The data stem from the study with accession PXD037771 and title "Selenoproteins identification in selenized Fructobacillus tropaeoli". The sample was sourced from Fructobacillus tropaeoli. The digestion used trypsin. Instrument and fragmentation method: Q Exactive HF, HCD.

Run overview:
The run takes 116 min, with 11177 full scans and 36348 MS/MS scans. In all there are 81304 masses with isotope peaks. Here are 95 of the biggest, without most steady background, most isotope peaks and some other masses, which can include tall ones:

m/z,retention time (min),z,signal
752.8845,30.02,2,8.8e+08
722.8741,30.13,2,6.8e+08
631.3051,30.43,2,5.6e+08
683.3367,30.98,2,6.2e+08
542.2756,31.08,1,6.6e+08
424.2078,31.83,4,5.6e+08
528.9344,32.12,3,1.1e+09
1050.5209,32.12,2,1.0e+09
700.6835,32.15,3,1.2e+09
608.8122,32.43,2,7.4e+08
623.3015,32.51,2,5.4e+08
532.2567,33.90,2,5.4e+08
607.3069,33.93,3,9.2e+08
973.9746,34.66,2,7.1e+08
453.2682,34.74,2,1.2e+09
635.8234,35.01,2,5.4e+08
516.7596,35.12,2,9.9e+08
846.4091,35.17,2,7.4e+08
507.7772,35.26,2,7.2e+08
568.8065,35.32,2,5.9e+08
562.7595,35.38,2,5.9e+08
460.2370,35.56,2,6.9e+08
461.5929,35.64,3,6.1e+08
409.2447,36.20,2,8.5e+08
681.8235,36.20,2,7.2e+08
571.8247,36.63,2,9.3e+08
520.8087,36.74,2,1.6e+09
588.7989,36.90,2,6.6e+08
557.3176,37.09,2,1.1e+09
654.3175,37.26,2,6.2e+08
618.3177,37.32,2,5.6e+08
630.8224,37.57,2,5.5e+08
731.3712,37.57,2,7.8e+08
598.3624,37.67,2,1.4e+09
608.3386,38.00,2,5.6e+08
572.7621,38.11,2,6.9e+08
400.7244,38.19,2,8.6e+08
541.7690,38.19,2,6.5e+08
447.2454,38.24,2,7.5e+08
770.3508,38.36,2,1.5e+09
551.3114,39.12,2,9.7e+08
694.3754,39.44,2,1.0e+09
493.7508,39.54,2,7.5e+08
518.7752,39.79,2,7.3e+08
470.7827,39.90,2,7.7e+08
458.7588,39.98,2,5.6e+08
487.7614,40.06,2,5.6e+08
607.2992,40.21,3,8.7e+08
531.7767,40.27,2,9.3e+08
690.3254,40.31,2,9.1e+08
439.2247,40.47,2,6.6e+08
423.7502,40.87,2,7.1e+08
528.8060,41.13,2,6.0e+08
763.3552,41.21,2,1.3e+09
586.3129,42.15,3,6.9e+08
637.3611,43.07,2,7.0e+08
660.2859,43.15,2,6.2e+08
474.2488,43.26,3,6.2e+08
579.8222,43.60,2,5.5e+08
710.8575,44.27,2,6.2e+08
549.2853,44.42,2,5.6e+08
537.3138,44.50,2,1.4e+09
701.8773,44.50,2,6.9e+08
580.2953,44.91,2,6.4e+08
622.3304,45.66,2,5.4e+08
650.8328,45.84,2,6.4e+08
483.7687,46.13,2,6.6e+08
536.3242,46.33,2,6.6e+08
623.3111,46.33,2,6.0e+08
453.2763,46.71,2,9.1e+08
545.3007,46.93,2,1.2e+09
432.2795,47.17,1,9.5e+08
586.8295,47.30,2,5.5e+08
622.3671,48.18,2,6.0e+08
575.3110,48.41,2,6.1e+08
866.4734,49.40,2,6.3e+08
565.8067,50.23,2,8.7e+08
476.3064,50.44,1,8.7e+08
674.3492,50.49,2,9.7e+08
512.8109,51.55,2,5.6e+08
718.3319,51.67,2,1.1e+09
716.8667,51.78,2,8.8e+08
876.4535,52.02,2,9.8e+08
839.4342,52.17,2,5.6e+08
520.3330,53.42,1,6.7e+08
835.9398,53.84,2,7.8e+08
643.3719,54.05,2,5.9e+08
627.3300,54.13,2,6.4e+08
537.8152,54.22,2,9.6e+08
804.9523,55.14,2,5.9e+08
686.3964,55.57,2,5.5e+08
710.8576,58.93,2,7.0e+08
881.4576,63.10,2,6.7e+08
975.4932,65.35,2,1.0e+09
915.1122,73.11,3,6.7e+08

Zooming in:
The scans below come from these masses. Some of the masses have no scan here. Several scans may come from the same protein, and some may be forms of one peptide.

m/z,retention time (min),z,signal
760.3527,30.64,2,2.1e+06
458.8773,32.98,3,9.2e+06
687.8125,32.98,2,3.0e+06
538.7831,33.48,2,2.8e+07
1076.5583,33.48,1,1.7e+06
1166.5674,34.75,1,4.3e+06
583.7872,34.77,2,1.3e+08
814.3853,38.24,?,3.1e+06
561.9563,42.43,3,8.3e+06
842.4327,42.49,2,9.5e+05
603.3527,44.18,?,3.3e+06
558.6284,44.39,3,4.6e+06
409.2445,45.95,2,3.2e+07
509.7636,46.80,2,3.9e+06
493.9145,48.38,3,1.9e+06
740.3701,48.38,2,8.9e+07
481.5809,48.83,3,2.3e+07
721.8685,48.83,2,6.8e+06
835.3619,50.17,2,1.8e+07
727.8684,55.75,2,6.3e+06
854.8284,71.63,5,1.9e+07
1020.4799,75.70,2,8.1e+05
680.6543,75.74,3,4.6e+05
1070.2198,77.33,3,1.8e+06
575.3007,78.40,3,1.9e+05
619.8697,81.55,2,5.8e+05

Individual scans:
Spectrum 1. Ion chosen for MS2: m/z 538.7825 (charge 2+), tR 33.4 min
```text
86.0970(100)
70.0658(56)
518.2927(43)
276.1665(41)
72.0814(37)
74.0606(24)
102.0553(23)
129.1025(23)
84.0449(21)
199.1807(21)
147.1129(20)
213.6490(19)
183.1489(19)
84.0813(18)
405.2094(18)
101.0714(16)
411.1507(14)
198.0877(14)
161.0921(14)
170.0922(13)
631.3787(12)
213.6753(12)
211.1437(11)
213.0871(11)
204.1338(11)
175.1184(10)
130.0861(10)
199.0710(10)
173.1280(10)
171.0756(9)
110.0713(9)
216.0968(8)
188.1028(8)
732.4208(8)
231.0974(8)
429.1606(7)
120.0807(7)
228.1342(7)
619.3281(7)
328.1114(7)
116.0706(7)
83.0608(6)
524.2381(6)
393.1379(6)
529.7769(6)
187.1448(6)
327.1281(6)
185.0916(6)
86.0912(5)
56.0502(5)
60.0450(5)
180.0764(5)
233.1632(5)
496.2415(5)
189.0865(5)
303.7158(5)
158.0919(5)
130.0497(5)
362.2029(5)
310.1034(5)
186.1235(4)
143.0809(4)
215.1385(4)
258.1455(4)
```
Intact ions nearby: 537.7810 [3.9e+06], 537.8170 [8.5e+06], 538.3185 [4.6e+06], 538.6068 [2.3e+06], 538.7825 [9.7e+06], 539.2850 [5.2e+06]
Ion assignments: 60.0450: S immonium | 74.0606: T immonium | 84.0449: E-18 immonium | 86.0970: L/I immonium | 101.0714: a_1 | 102.0553: E immonium | 158.0919: y_1-17 | 175.1184: y_1 | 188.1028: a_2 | 198.0877: b_2-18 | 199.0710: b_2-17 | 216.0968: b_2 | 276.1665: y_2 | 327.1281: b_3-18 | 328.1114: b_3-17 | 405.2094: y_3 | 429.1606: b_4-17 | 518.2927: y_4 | 529.7769: precursor-18(2+) | 631.3787: y_5 | 732.4208: y_6
ID: QSETILETR (99%)
Protein: Phosphate ABC transporter ATP-binding protein (FTRO_0013600, A0A3F3HDN4)

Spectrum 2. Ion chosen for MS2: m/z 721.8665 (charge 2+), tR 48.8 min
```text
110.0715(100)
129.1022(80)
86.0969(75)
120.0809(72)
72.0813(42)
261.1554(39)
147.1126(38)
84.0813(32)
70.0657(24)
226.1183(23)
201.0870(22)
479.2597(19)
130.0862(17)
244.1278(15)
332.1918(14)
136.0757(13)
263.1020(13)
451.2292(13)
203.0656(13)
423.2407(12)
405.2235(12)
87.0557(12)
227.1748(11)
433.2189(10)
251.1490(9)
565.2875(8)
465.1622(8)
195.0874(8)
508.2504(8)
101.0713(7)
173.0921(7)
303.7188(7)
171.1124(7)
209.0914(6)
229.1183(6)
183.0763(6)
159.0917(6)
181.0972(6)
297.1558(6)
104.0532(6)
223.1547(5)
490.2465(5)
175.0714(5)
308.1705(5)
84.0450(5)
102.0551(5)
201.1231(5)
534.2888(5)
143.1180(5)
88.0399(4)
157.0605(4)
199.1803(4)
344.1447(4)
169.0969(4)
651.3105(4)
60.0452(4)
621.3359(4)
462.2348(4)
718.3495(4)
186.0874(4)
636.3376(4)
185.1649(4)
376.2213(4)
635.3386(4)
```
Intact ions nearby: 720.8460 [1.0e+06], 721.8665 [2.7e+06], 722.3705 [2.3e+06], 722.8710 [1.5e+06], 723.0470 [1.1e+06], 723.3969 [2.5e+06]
Ion assignments: 84.0450: E-18 immonium | 84.0813: K-17 immonium | 86.0969: L/I immonium | 87.0557: N immonium | 88.0399: D immonium | 102.0551: a_1 | 110.0715: H immonium | 120.0809: F immonium | 129.1022: y_1-18 | 130.0862: y_1-17 | 143.1180: GI-28 internal | 147.1126: y_1 | 171.1124: GI internal | 173.0921: a_2 | 183.0763: b_2-18 | 186.0874: AN internal | 195.0874: HG internal | 201.0870: b_2 | 201.1231: ID-28 internal | 223.1547: LH-28 internal | 229.1183: ID internal | 244.1278: y_2-17 | 251.1490: LH internal | 261.1554: y_2 | 263.1020: DF internal | 308.1705: LHG internal | 332.1918: y_3 | 344.1447: DLD internal | 433.2189: b_4-18 | 451.2292: b_4 | 462.2348: y_4-17 | 479.2597: y_4 | 490.2465: b_5-18 | 508.2504: b_5 | 565.2875: y_10(2+) | 621.3359: b_6 | 718.3495: b_7-18
ID: EALHGIDLDFANK (99%)
Protein: Phosphate ABC transporter ATP-binding protein (FTRO_0013600, A0A3F3HDN4)
Probable co-eluting peptide: SDFDVELTSAGTAK (2+), giving 203.0656: b_2 | 376.2213: y_4 | 465.1622: b_4 | 534.2888: y_6 | 635.3386: y_7

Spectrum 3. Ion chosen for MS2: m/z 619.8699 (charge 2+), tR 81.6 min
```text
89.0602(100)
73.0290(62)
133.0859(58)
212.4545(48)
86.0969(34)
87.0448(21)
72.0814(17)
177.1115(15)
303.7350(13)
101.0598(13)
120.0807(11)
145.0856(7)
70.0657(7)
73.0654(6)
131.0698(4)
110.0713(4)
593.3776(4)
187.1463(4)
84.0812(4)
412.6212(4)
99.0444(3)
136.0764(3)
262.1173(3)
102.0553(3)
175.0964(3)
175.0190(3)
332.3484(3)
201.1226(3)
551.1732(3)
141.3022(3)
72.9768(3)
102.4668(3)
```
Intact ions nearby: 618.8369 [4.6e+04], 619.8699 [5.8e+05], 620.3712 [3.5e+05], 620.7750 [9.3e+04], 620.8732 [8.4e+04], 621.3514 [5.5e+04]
Ion assignments: none made
ID: unassigned

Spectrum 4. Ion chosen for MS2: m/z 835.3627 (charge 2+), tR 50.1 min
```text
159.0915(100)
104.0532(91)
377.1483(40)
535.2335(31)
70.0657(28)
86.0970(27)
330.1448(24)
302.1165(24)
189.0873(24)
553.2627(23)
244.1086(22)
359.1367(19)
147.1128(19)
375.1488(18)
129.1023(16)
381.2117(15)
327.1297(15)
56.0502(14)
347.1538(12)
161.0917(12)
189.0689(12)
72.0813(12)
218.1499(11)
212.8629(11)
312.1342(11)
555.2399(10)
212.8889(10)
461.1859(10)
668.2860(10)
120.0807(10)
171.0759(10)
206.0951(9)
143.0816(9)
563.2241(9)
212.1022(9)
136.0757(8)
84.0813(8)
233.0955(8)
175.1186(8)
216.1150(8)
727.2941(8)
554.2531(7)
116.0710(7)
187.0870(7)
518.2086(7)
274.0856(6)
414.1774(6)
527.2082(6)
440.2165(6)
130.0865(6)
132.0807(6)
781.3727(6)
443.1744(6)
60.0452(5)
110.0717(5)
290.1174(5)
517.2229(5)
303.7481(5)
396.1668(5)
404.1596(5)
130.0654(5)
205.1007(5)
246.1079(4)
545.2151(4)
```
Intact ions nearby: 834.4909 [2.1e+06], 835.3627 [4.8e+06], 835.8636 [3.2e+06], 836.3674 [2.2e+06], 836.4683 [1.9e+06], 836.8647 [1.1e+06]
Ion assignments: none made
ID: unassigned

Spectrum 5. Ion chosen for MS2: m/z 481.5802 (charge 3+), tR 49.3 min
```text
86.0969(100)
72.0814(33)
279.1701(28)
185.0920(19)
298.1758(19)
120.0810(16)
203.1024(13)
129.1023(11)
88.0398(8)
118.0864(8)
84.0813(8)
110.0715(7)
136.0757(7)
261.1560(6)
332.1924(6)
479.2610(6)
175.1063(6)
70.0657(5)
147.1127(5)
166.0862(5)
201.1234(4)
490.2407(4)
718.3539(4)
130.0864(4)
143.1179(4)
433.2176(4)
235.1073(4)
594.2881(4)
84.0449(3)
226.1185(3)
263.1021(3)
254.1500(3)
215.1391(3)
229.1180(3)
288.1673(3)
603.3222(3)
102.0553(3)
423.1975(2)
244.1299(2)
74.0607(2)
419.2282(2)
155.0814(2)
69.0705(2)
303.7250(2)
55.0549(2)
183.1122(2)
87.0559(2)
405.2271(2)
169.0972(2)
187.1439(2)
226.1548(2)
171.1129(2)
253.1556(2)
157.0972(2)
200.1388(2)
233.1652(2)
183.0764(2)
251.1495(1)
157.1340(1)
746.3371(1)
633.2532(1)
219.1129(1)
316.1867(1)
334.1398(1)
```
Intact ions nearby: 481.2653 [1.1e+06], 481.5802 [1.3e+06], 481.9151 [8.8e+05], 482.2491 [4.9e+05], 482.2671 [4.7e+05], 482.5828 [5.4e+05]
The same neutral mass as scan 2, in a different charge state. The peaks in common include scan 2's y_1, y_2, y_3 and y_4.
Ion assignments: 74.0607: y_1(2+) | 84.0449: E-18 immonium | 84.0813: K-17 immonium | 86.0969: L/I immonium | 87.0559: N immonium | 88.0398: D immonium | 102.0553: a_1 | 110.0715: H immonium | 120.0810: F immonium | 129.1023: y_1-18 | 130.0864: y_1-17 | 143.1179: GI-28 internal | 147.1127: y_1 | 171.1129: GI internal | 183.0764: b_2-18 | 201.1234: ID-28 internal | 219.1129: FA internal | 226.1185: b_4(2+) | 229.1180: ID internal | 235.1073: DF-28 internal | 244.1299: y_2-17 | 251.1495: LH internal | 261.1560: y_2 | 263.1021: DF internal | 332.1924: y_3 | 334.1398: DFA internal | 423.1975: HGID internal | 433.2176: b_4-18 | 479.2610: y_4 | 490.2407: b_5-18 | 594.2881: y_5 | 603.3222: b_6-18 | 718.3539: b_7-18
ID: EALHGIDLDFANK (99%)
Protein: Phosphate ABC transporter ATP-binding protein (FTRO_0013600, A0A3F3HDN4)

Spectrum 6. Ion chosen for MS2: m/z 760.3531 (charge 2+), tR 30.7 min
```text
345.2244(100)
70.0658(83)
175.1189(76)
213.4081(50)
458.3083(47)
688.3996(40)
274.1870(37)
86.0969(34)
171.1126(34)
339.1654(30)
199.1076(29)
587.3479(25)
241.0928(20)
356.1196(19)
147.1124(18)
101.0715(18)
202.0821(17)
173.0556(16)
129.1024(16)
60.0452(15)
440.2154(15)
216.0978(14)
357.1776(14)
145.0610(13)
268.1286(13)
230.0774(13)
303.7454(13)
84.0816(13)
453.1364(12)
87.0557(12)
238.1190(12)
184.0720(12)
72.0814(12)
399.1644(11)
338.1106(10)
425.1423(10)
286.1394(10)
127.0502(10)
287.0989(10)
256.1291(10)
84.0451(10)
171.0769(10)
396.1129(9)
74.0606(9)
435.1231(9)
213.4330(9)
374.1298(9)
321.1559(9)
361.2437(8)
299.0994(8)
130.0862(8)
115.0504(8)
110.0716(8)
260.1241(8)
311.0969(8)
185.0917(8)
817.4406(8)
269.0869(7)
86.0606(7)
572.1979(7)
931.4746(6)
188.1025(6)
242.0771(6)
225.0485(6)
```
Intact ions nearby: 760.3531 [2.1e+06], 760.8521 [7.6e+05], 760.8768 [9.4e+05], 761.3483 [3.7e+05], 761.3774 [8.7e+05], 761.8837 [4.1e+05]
Ion assignments: none made
ID: no confident match

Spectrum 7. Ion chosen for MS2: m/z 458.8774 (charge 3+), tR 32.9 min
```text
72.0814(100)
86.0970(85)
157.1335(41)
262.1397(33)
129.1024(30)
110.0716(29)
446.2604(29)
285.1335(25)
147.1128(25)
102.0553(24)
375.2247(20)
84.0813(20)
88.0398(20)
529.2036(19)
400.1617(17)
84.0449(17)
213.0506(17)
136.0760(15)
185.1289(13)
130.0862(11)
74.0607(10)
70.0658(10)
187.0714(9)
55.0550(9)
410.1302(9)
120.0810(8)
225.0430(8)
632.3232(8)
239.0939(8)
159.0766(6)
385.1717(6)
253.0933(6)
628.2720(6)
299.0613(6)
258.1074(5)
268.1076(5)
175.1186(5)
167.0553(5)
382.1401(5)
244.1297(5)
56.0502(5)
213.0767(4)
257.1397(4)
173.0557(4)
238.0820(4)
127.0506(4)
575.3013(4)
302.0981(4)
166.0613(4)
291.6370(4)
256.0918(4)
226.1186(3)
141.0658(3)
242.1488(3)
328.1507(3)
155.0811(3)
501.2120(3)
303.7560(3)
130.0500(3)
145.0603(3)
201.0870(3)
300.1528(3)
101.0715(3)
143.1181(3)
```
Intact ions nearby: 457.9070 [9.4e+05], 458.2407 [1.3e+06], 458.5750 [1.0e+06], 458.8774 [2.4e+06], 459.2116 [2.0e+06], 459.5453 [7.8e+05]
Ion assignments: 72.0814: V immonium | 74.0607: y_1(2+) | 84.0449: E-18 immonium | 84.0813: K-17 immonium | 86.0970: L/I immonium | 88.0398: D immonium | 102.0553: E immonium | 110.0716: H immonium | 120.0810: F immonium | 129.1024: y_1-18 | 130.0862: y_1-17 | 145.0603: DG-28 internal | 147.1128: y_1 | 157.1335: AL-28 internal | 159.0766: GE-28 internal | 173.0557: DG internal | 185.1289: AL internal | 187.0714: GE internal | 201.0870: EA internal | 244.1297: y_2-18 | 253.0933: HD internal | 257.1397: a_2 | 258.1074: GEA internal | 262.1397: y_2 | 285.1335: b_2 | 300.1528: ALD internal | 302.0981: DGE internal | 375.2247: y_3 | 400.1617: b_3 | 446.2604: y_4 | 501.2120: a_4 | 529.2036: b_4 | 575.3013: y_5 | 628.2720: b_5 | 632.3232: y_6
ID: FHDEVDGEALDK (99%)
Protein: Phosphatidylglycerophosphatase (FTRO_0012350, A0A3F3HBX7)

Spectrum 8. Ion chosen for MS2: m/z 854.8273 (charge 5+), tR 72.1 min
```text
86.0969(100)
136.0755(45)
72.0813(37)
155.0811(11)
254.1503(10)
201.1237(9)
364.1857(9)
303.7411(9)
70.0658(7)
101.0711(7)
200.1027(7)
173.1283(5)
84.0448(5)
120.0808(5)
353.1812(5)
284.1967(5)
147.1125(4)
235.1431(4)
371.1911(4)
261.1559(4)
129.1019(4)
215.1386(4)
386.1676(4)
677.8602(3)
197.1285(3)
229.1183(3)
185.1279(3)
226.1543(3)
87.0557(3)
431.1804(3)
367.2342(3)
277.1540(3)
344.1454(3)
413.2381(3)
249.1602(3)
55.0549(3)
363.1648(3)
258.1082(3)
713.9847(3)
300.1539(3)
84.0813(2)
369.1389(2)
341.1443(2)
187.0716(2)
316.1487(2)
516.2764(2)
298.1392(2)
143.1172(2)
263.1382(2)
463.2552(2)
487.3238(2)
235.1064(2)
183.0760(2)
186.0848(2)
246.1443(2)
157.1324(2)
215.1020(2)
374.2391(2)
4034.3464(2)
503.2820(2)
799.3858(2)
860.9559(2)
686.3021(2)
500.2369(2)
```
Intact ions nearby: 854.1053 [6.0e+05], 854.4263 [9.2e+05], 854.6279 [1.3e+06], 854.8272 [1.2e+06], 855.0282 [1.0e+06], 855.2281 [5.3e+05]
Ion assignments: none made
ID: unidentified

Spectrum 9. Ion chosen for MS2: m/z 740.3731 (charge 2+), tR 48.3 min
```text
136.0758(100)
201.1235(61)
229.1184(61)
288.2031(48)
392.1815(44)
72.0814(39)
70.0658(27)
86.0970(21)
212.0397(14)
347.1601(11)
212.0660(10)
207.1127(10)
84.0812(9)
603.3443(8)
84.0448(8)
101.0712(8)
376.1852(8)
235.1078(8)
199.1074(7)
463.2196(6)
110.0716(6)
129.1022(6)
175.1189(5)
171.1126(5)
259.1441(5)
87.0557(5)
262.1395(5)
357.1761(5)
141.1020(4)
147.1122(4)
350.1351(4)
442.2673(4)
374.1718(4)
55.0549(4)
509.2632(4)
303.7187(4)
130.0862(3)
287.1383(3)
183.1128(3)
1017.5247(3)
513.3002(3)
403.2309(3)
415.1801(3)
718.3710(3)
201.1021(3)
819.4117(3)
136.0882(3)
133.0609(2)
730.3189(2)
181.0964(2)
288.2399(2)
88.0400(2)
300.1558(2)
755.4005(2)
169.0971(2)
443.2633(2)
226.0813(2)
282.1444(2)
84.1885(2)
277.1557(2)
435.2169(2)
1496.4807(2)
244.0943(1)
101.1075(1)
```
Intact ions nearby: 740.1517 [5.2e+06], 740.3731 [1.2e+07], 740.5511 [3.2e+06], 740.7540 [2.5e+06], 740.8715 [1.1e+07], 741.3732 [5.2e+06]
Ion assignments: 70.0658: P immonium | 72.0814: V immonium | 86.0970: L/I immonium | 88.0400: a_1 | 136.0758: Y immonium | 141.1020: AP-28 internal | 169.0971: AP internal | 171.1126: PT-28 internal | 175.1189: y_1 | 181.0964: PT-18 internal | 199.1074: PT internal | 201.1235: a_2 | 207.1127: YA-28 internal | 229.1184: b_2 | 235.1078: YA internal | 277.1557: IY internal | 282.1444: PTT-18 internal | 288.2031: y_2 | 300.1558: PTT internal | 374.1718: b_3-18 | 392.1815: b_3 | 403.2309: y_3 | 415.1801: PTTD internal | 463.2196: b_4 | 509.2632: y_9(2+) | 603.3443: y_5 | 718.3710: y_6 | 819.4117: y_7 | 1017.5247: y_9
ID: DIYAPTTDTVDLR (99%)
Protein: Phosphate ABC transporter ATP-binding protein (FTRO_0013600, A0A3F3HDN4)

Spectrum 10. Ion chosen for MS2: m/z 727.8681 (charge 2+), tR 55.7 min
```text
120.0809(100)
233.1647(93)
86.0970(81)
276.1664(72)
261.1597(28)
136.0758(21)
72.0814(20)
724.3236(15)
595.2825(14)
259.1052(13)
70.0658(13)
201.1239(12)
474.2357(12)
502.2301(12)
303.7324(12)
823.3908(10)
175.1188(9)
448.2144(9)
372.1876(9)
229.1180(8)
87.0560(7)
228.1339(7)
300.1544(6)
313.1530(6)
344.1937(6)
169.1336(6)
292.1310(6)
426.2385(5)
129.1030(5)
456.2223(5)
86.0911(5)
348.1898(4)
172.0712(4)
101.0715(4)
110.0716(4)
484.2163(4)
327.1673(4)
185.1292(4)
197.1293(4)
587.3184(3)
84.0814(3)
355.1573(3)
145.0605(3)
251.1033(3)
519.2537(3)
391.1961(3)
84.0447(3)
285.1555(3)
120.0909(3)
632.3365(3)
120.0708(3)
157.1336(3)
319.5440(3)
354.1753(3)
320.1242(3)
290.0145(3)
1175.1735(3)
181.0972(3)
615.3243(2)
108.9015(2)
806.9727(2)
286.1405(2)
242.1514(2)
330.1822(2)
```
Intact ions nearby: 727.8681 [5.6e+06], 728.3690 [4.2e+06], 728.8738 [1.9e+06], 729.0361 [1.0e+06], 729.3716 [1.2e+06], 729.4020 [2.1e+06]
Ion assignments: 72.0814: V immonium | 84.0447: E-18 immonium | 86.0970: L/I immonium | 87.0560: N immonium | 120.0809: F immonium | 145.0605: SG internal | 172.0712: GN internal | 175.1188: y_1 | 201.1239: LS internal | 228.1339: NL internal | 229.1180: VE internal | 233.1647: a_2 | 259.1052: SGN internal | 261.1597: b_2 | 276.1664: y_2 | 285.1555: GNL internal | 320.1242: FGD internal | 330.1822: b_3-18 | 348.1898: b_3 | 372.1876: LSGN internal | 391.1961: y_3 | 448.2144: y_4 | 502.2301: b_5-17 | 519.2537: b_5 | 595.2825: y_5 | 632.3365: b_6 | 724.3236: y_6 | 823.3908: y_7
ID: FLSGNLVEFGDTR (99%)
Protein: Phosphate ABC transporter ATP-binding protein (FTRO_0013600, A0A3F3HDN4)

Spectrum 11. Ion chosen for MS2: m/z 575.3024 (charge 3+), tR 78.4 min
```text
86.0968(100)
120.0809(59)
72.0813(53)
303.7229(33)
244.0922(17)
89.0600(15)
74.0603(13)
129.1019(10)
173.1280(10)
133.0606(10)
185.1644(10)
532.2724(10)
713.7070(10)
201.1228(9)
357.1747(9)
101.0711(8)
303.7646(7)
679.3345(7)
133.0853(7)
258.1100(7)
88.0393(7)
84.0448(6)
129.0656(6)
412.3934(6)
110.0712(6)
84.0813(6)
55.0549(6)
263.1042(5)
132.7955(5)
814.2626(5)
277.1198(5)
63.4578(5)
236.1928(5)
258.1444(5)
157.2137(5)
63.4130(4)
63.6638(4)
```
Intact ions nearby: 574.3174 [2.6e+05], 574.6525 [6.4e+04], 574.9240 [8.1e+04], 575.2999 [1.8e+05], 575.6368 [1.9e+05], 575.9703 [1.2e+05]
Ion assignments: 72.0813: V immonium | 74.0603: y_1(2+) | 84.0448: E-18 immonium | 84.0813: K-17 immonium | 86.0968: L/I immonium | 88.0393: a_1 | 101.0711: Q immonium | 120.0809: F immonium | 129.0656: GA internal | 129.1019: y_1-18 | 173.1280: TV-28 internal | 201.1228: TV internal | 244.0922: b_2 | 258.1100: EQ internal | 258.1444: y_2-17 | 357.1747: b_3 | 532.2724: y_5 | 679.3345: y_6
ID: DQLLDLFTVFGAEQK (70%)
Protein: AcrR family (R53137_KAKDMLNK_00790, A0ABM9MUA9), if the peptide is right

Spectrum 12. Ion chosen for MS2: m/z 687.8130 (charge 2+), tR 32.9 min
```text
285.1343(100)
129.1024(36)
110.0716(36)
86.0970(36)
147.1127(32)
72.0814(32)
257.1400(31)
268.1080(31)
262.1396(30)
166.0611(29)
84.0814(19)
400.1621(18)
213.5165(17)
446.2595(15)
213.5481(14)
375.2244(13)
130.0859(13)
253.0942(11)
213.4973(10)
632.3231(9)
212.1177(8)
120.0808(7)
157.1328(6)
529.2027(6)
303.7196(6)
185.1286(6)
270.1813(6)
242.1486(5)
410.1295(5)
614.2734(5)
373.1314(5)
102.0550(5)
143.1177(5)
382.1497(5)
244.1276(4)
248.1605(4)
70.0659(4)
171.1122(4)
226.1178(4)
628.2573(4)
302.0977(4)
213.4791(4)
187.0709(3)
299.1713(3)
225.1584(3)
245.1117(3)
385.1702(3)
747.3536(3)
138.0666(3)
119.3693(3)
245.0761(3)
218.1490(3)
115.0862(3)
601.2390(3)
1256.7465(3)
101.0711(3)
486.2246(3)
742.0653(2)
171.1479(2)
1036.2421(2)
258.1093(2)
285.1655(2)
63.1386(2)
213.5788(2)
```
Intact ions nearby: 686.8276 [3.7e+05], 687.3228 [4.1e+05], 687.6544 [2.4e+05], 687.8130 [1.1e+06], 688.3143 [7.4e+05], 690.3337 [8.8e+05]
Same neutral mass as scan 7, at another charge and at about the same time. Recurring here: scan 7's b_2, b_3, b_4, y_1, y_2, y_3, y_4 and y_6.
Ion assignments: 72.0814: V immonium | 84.0814: K-17 immonium | 86.0970: L/I immonium | 102.0550: E immonium | 110.0716: H immonium | 120.0808: F immonium | 129.1024: y_1-18 | 130.0859: y_1-17 | 147.1127: y_1 | 157.1328: AL-28 internal | 185.1286: AL internal | 187.0709: GE internal | 244.1276: y_2-18 | 245.0761: DE internal | 245.1117: y_2-17 | 253.0942: HD internal | 257.1400: a_2 | 258.1093: GEA internal | 262.1396: y_2 | 285.1343: b_2 | 302.0977: DGE internal | 375.2244: y_3 | 382.1497: b_3-18 | 400.1621: b_3 | 446.2595: y_4 | 529.2027: b_4 | 614.2734: y_11(2+) | 632.3231: y_6 | 747.3536: y_7
ID: FHDEVDGEALDK (99%)
Protein: Phosphatidylglycerophosphatase (FTRO_0012350, A0A3F3HBX7)

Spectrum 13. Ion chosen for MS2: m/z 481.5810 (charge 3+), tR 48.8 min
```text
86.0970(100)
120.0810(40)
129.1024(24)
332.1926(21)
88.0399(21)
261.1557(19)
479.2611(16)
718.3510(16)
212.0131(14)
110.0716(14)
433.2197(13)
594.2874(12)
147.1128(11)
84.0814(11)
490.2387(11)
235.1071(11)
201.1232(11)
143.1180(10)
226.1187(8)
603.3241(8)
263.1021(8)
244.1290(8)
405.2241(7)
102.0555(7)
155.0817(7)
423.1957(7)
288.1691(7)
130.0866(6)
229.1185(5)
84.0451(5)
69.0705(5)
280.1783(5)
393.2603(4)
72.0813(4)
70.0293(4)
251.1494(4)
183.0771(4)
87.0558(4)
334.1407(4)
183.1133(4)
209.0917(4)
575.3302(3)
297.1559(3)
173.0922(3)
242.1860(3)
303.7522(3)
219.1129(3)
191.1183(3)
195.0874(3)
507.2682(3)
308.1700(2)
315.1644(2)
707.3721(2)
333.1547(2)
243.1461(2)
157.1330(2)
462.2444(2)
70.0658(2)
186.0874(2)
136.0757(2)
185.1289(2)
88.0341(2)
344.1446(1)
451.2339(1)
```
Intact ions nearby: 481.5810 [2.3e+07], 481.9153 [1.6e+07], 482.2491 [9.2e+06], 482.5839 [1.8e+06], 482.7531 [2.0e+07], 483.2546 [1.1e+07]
The same precursor as scan 5 and at about the same time. The peaks in common include that scan's b_4(2+), y_1, y_2, y_3, y_4 and y_5.
Ion assignments: 84.0451: E-18 immonium | 84.0814: K-17 immonium | 86.0970: L/I immonium | 87.0558: N immonium | 88.0399: D immonium | 102.0555: a_1 | 110.0716: H immonium | 120.0810: F immonium | 129.1024: y_1-18 | 130.0866: y_1-17 | 147.1128: y_1 | 157.1330: AL-28 internal | 173.0922: a_2 | 183.0771: b_2-18 | 185.1289: AL internal | 186.0874: AN internal | 191.1183: FA-28 internal | 195.0874: HG internal | 201.1232: ID-28 internal | 219.1129: FA internal | 226.1187: b_4(2+) | 229.1185: ID internal | 235.1071: DF-28 internal | 243.1461: y_2-18 | 244.1290: y_2-17 | 251.1494: LH internal | 261.1557: y_2 | 263.1021: DF internal | 308.1700: LHG internal | 315.1644: y_3-17 | 332.1926: y_3 | 333.1547: FAN internal | 334.1407: DFA internal | 344.1446: DLD internal | 423.1957: HGID internal | 433.2197: b_4-18 | 451.2339: b_4 | 479.2611: y_4 | 490.2387: b_5-18 | 594.2874: y_5 | 603.3241: b_6-18 | 707.3721: y_6 | 718.3510: b_7-18
ID: EALHGIDLDFANK (99%)
Protein: Phosphate ABC transporter ATP-binding protein (FTRO_0013600, A0A3F3HDN4)

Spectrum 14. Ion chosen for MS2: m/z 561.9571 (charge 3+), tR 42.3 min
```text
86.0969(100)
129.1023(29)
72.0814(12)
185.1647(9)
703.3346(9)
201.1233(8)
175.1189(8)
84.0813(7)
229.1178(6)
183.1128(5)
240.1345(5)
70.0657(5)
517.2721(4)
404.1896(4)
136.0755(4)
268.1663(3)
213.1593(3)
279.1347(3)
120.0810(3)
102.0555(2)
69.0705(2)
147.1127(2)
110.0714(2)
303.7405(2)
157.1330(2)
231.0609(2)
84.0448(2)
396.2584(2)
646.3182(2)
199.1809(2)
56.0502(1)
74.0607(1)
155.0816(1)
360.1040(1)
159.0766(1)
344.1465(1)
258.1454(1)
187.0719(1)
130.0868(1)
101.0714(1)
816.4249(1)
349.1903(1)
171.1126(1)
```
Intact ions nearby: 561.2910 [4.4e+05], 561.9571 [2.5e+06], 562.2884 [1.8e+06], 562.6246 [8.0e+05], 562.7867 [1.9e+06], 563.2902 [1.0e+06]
Ion assignments: 70.0657: P immonium | 84.0448: E-18 immonium | 84.0813: K-17 immonium | 86.0969: L/I immonium | 102.0555: E immonium | 155.0816: PG internal | 159.0766: GE-28 internal | 171.1126: GL internal | 175.1189: y_1 | 187.0719: GE internal | 201.1233: a_2 | 229.1178: b_2 | 231.0609: DD internal | 240.1345: EK-18 internal | 258.1454: EK internal | 268.1663: PGL internal | 344.1465: b_3 | 360.1040: DDE internal | 396.2584: KPGL internal | 404.1896: y_3 | 517.2721: y_4 | 646.3182: y_5 | 703.3346: y_6 | 816.4249: y_7
ID: LDDEKPGLIGEINDR (99%)
Protein: Phosphatidylglycerophosphatase (FTRO_0012350, A0A3F3HBX7)

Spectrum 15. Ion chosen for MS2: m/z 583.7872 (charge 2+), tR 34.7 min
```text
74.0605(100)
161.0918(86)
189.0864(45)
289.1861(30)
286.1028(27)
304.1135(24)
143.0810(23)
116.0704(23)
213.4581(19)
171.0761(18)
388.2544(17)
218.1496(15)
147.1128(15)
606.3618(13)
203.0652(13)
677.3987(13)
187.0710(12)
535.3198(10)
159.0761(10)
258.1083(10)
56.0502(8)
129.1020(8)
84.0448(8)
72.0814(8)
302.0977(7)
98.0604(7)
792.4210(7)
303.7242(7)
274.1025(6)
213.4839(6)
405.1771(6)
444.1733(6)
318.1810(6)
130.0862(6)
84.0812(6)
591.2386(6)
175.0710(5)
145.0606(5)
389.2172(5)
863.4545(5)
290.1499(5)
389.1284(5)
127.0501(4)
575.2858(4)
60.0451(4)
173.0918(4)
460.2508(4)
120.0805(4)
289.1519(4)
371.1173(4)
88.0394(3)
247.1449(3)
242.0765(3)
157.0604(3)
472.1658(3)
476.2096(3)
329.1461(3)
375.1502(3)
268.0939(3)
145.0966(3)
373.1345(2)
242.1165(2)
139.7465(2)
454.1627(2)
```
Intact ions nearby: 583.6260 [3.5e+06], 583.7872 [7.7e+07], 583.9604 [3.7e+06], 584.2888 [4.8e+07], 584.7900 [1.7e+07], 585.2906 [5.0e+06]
Ion assignments: 60.0451: S immonium | 74.0605: T immonium | 84.0448: Q-17 immonium | 84.0812: K-17 immonium | 88.0394: a_1 | 120.0805: F immonium | 129.1020: y_1-18 | 130.0862: y_1-17 | 147.1128: y_1 | 175.0710: a_2 | 203.0652: b_2 | 286.1028: b_3-18 | 304.1135: b_3 | 375.1502: b_4 | 792.4210: y_7 | 863.4545: y_8
ID: DSTAALQADFK (90%)
Protein: TraC-F-type conjugal transfer protein (FTRO_0090260, A0A3F3H1D8)

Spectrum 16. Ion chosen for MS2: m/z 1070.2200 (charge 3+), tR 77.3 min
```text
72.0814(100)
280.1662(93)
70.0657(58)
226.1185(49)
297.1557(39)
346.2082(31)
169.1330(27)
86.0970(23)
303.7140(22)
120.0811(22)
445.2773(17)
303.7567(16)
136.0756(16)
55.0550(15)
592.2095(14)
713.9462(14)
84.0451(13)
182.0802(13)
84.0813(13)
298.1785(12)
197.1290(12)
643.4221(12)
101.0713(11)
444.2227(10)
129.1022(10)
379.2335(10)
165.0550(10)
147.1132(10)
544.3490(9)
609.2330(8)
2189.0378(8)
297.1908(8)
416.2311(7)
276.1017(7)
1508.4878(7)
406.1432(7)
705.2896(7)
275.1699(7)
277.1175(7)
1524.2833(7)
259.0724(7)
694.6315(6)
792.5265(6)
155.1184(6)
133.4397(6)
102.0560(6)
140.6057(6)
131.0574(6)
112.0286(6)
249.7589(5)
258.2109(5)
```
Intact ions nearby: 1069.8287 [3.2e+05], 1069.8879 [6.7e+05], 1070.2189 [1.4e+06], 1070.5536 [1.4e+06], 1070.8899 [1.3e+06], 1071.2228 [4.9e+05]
Ion assignments: 70.0657: P immonium | 72.0814: V immonium | 84.0451: E-18 immonium | 84.0813: K-17 immonium | 86.0970: L/I immonium | 101.0713: a_1 | 102.0560: E immonium | 120.0811: F immonium | 129.1022: y_1-18 | 147.1132: y_1 | 169.1330: PV-28 internal | 197.1290: PV internal | 226.1185: QP internal | 259.0724: b_2-17 | 275.1699: y_2 | 276.1017: b_2 | 277.1175: FE internal | 280.1662: PVT-18 internal | 297.1557: PQA internal | 298.1785: PVT internal | 346.2082: y_3 | 406.1432: b_3-17 | 444.2227: PQAF internal | 445.2773: y_4 | 544.3490: y_5 | 592.2095: b_5-17 | 609.2330: b_5 | 643.4221: y_6 | 705.2896: b_6-17
ID: QM[+15.9949]FADIFEQPVTVPQAFESGALAAVVVAQK with an M+1 precursor (90%)

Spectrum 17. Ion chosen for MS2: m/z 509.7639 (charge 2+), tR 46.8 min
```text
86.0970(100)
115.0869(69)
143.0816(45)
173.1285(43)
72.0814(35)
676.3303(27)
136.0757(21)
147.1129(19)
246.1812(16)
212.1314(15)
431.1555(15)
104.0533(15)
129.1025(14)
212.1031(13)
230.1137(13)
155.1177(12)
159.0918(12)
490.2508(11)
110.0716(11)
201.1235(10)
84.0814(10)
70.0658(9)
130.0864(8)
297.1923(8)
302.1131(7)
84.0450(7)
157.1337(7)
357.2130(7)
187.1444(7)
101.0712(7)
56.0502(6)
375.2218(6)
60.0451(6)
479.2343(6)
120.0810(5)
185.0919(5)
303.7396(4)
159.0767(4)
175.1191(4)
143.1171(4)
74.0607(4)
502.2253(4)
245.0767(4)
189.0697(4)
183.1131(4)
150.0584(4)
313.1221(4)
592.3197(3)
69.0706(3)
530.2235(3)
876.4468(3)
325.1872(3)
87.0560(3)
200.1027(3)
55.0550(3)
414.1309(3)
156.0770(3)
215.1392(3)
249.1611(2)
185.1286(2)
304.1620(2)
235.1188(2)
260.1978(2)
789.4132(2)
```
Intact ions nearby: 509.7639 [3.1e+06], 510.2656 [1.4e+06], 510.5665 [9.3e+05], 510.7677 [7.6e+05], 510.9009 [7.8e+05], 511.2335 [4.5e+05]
Ion assignments: 60.0451: S immonium | 72.0814: V immonium | 84.0450: E-18 immonium | 84.0814: K-17 immonium | 86.0970: L/I immonium | 115.0869: a_2 | 129.1025: y_1-18 | 130.0864: y_1-17 | 143.0816: b_2 | 147.1129: y_1 | 159.0767: AS internal | 159.0918: W immonium | 173.1285: SI-28 internal | 183.1131: SI-18 internal | 201.1235: SI internal | 212.1031: b_3-18 | 230.1137: b_3 | 245.0767: DE internal | 246.1812: y_2 | 302.1131: WD internal | 325.1872: b_4-18 | 357.2130: y_3-18 | 375.2218: y_3 | 431.1555: WDE internal | 490.2508: y_4 | 530.2235: WDEV internal | 676.3303: y_5 | 789.4132: y_6 | 876.4468: y_7
ID: AASIWDEVK (99%)
Protein: Phosphate ABC transporter ATP-binding protein (FTRO_0013600, A0A3F3HDN4)

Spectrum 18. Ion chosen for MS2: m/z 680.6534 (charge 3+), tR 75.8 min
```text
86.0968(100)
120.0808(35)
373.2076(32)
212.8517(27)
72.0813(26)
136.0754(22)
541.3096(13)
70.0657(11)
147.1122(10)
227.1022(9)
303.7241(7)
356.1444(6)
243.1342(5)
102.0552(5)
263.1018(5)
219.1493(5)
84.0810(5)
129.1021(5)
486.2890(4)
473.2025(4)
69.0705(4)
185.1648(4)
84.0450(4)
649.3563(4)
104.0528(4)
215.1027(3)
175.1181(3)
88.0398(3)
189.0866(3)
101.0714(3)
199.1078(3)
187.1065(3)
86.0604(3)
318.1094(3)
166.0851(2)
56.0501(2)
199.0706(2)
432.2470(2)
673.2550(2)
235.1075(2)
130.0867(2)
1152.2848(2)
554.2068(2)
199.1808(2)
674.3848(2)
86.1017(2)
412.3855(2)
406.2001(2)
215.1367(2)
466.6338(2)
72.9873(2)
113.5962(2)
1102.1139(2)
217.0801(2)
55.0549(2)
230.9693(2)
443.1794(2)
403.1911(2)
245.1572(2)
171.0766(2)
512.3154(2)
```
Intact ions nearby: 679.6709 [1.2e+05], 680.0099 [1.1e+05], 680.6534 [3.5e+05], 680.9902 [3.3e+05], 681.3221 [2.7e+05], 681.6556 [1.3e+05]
Ion assignments: 70.0657: P immonium | 84.0450: E-18 immonium | 84.0810: K-17 immonium | 86.0968: L/I immonium | 88.0398: D immonium | 102.0552: a_1 | 104.0528: M immonium | 120.0808: F immonium | 129.1021: y_1-18 | 130.0867: y_1-17 | 136.0754: Y immonium | 147.1122: y_1 | 187.1065: y_3(2+) | 189.0866: a_2 | 199.0706: b_2-18 | 199.1078: PE-28 internal | 215.1367: IE-28 internal | 217.0801: b_2 | 227.1022: PE internal | 235.1075: DF-28 internal | 243.1342: IE internal | 263.1018: DF internal | 318.1094: MAD internal | 356.1444: PEE internal | 373.2076: y_3 | 443.1794: b_4 | 486.2890: y_4 | 554.2068: b_5-18 | 649.3563: y_5
ID: ESPEEMADFLIEYLPEK (90%)
Protein: AcrR family (R53137_KAKDMLNK_00790, A0ABM9MUA9)

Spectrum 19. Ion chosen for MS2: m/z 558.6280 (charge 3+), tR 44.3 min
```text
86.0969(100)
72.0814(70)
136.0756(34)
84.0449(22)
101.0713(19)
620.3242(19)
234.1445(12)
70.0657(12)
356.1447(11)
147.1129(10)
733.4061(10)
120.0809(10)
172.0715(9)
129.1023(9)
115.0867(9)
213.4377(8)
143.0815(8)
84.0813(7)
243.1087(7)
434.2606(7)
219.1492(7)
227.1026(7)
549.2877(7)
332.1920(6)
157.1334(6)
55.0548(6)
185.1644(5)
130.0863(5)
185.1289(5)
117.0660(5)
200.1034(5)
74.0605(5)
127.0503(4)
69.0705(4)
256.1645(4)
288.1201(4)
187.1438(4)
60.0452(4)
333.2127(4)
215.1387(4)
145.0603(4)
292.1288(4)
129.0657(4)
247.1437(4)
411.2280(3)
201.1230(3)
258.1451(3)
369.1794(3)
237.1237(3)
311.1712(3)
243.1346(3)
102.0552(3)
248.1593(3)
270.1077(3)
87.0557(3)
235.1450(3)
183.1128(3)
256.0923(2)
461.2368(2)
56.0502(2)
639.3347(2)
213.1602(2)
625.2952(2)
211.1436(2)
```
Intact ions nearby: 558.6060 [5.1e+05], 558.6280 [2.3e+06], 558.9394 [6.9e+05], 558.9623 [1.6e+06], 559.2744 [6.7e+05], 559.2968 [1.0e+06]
Ion assignments: none made
ID: unidentified

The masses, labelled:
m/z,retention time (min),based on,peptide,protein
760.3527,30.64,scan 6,unknown,-
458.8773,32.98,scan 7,FHDEVDGEALDK,Phosphatidylglycerophosphatase (A0A3F3HBX7)
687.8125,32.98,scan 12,FHDEVDGEALDK,Phosphatidylglycerophosphatase (A0A3F3HBX7)
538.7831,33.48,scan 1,QSETILETR,Phosphate ABC transporter ATP-binding protein (A0A3F3HDN4)
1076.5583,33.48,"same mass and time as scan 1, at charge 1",QSETILETR,Phosphate ABC transporter ATP-binding protein (A0A3F3HDN4)
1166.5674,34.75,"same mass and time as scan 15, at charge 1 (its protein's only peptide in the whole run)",DSTAALQADFK,TraC-F-type conjugal transfer protein (A0A3F3H1D8) (rests on one peptide)
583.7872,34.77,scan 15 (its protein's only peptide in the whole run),DSTAALQADFK,TraC-F-type conjugal transfer protein (A0A3F3H1D8) (rests on one peptide)
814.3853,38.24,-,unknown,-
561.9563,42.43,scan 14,LDDEKPGLIGEINDR,Phosphatidylglycerophosphatase (A0A3F3HBX7)
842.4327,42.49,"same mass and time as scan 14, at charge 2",LDDEKPGLIGEINDR,Phosphatidylglycerophosphatase (A0A3F3HBX7)
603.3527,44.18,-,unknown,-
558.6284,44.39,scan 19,unknown,-
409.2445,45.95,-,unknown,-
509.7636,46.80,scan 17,AASIWDEVK,Phosphate ABC transporter ATP-binding protein (A0A3F3HDN4)
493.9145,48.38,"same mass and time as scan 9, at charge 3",DIYAPTTDTVDLR,Phosphate ABC transporter ATP-binding protein (A0A3F3HDN4)
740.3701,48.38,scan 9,DIYAPTTDTVDLR,Phosphate ABC transporter ATP-binding protein (A0A3F3HDN4)
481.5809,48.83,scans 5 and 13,EALHGIDLDFANK,Phosphate ABC transporter ATP-binding protein (A0A3F3HDN4)
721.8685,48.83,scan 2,EALHGIDLDFANK,Phosphate ABC transporter ATP-binding protein (A0A3F3HDN4)
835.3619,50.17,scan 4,unknown,-
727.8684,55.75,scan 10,FLSGNLVEFGDTR,Phosphate ABC transporter ATP-binding protein (A0A3F3HDN4)
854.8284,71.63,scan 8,unknown,-
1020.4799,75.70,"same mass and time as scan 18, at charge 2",ESPEEMADFLIEYLPEK,AcrR family (A0ABM9MUA9)
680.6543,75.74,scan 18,ESPEEMADFLIEYLPEK,AcrR family (A0ABM9MUA9)
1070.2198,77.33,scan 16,QM[+15.9949]FADIFEQPVTVPQAFESGALAAVVVAQK with an M+1 precursor,-
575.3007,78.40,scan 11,DQLLDLFTVFGAEQK (uncertain),"AcrR family (A0ABM9MUA9), if the peptide is right"
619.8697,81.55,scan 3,unknown,-

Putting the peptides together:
- Scans 1, 2, 5, 9, 10, 13 and 17: 5 peptides of Phosphate ABC transporter ATP-binding protein (FTRO_0013600, A0A3F3HDN4). These scans cover residues 4-12, 22-34, 76-88, 134-142 and 223-235 of its 255 residues.
- Scans 7, 12 and 14: 2 peptides of Phosphatidylglycerophosphatase (FTRO_0012350, A0A3F3HBX7). These scans cover residues 35-46 and 116-130 of its 162 residues.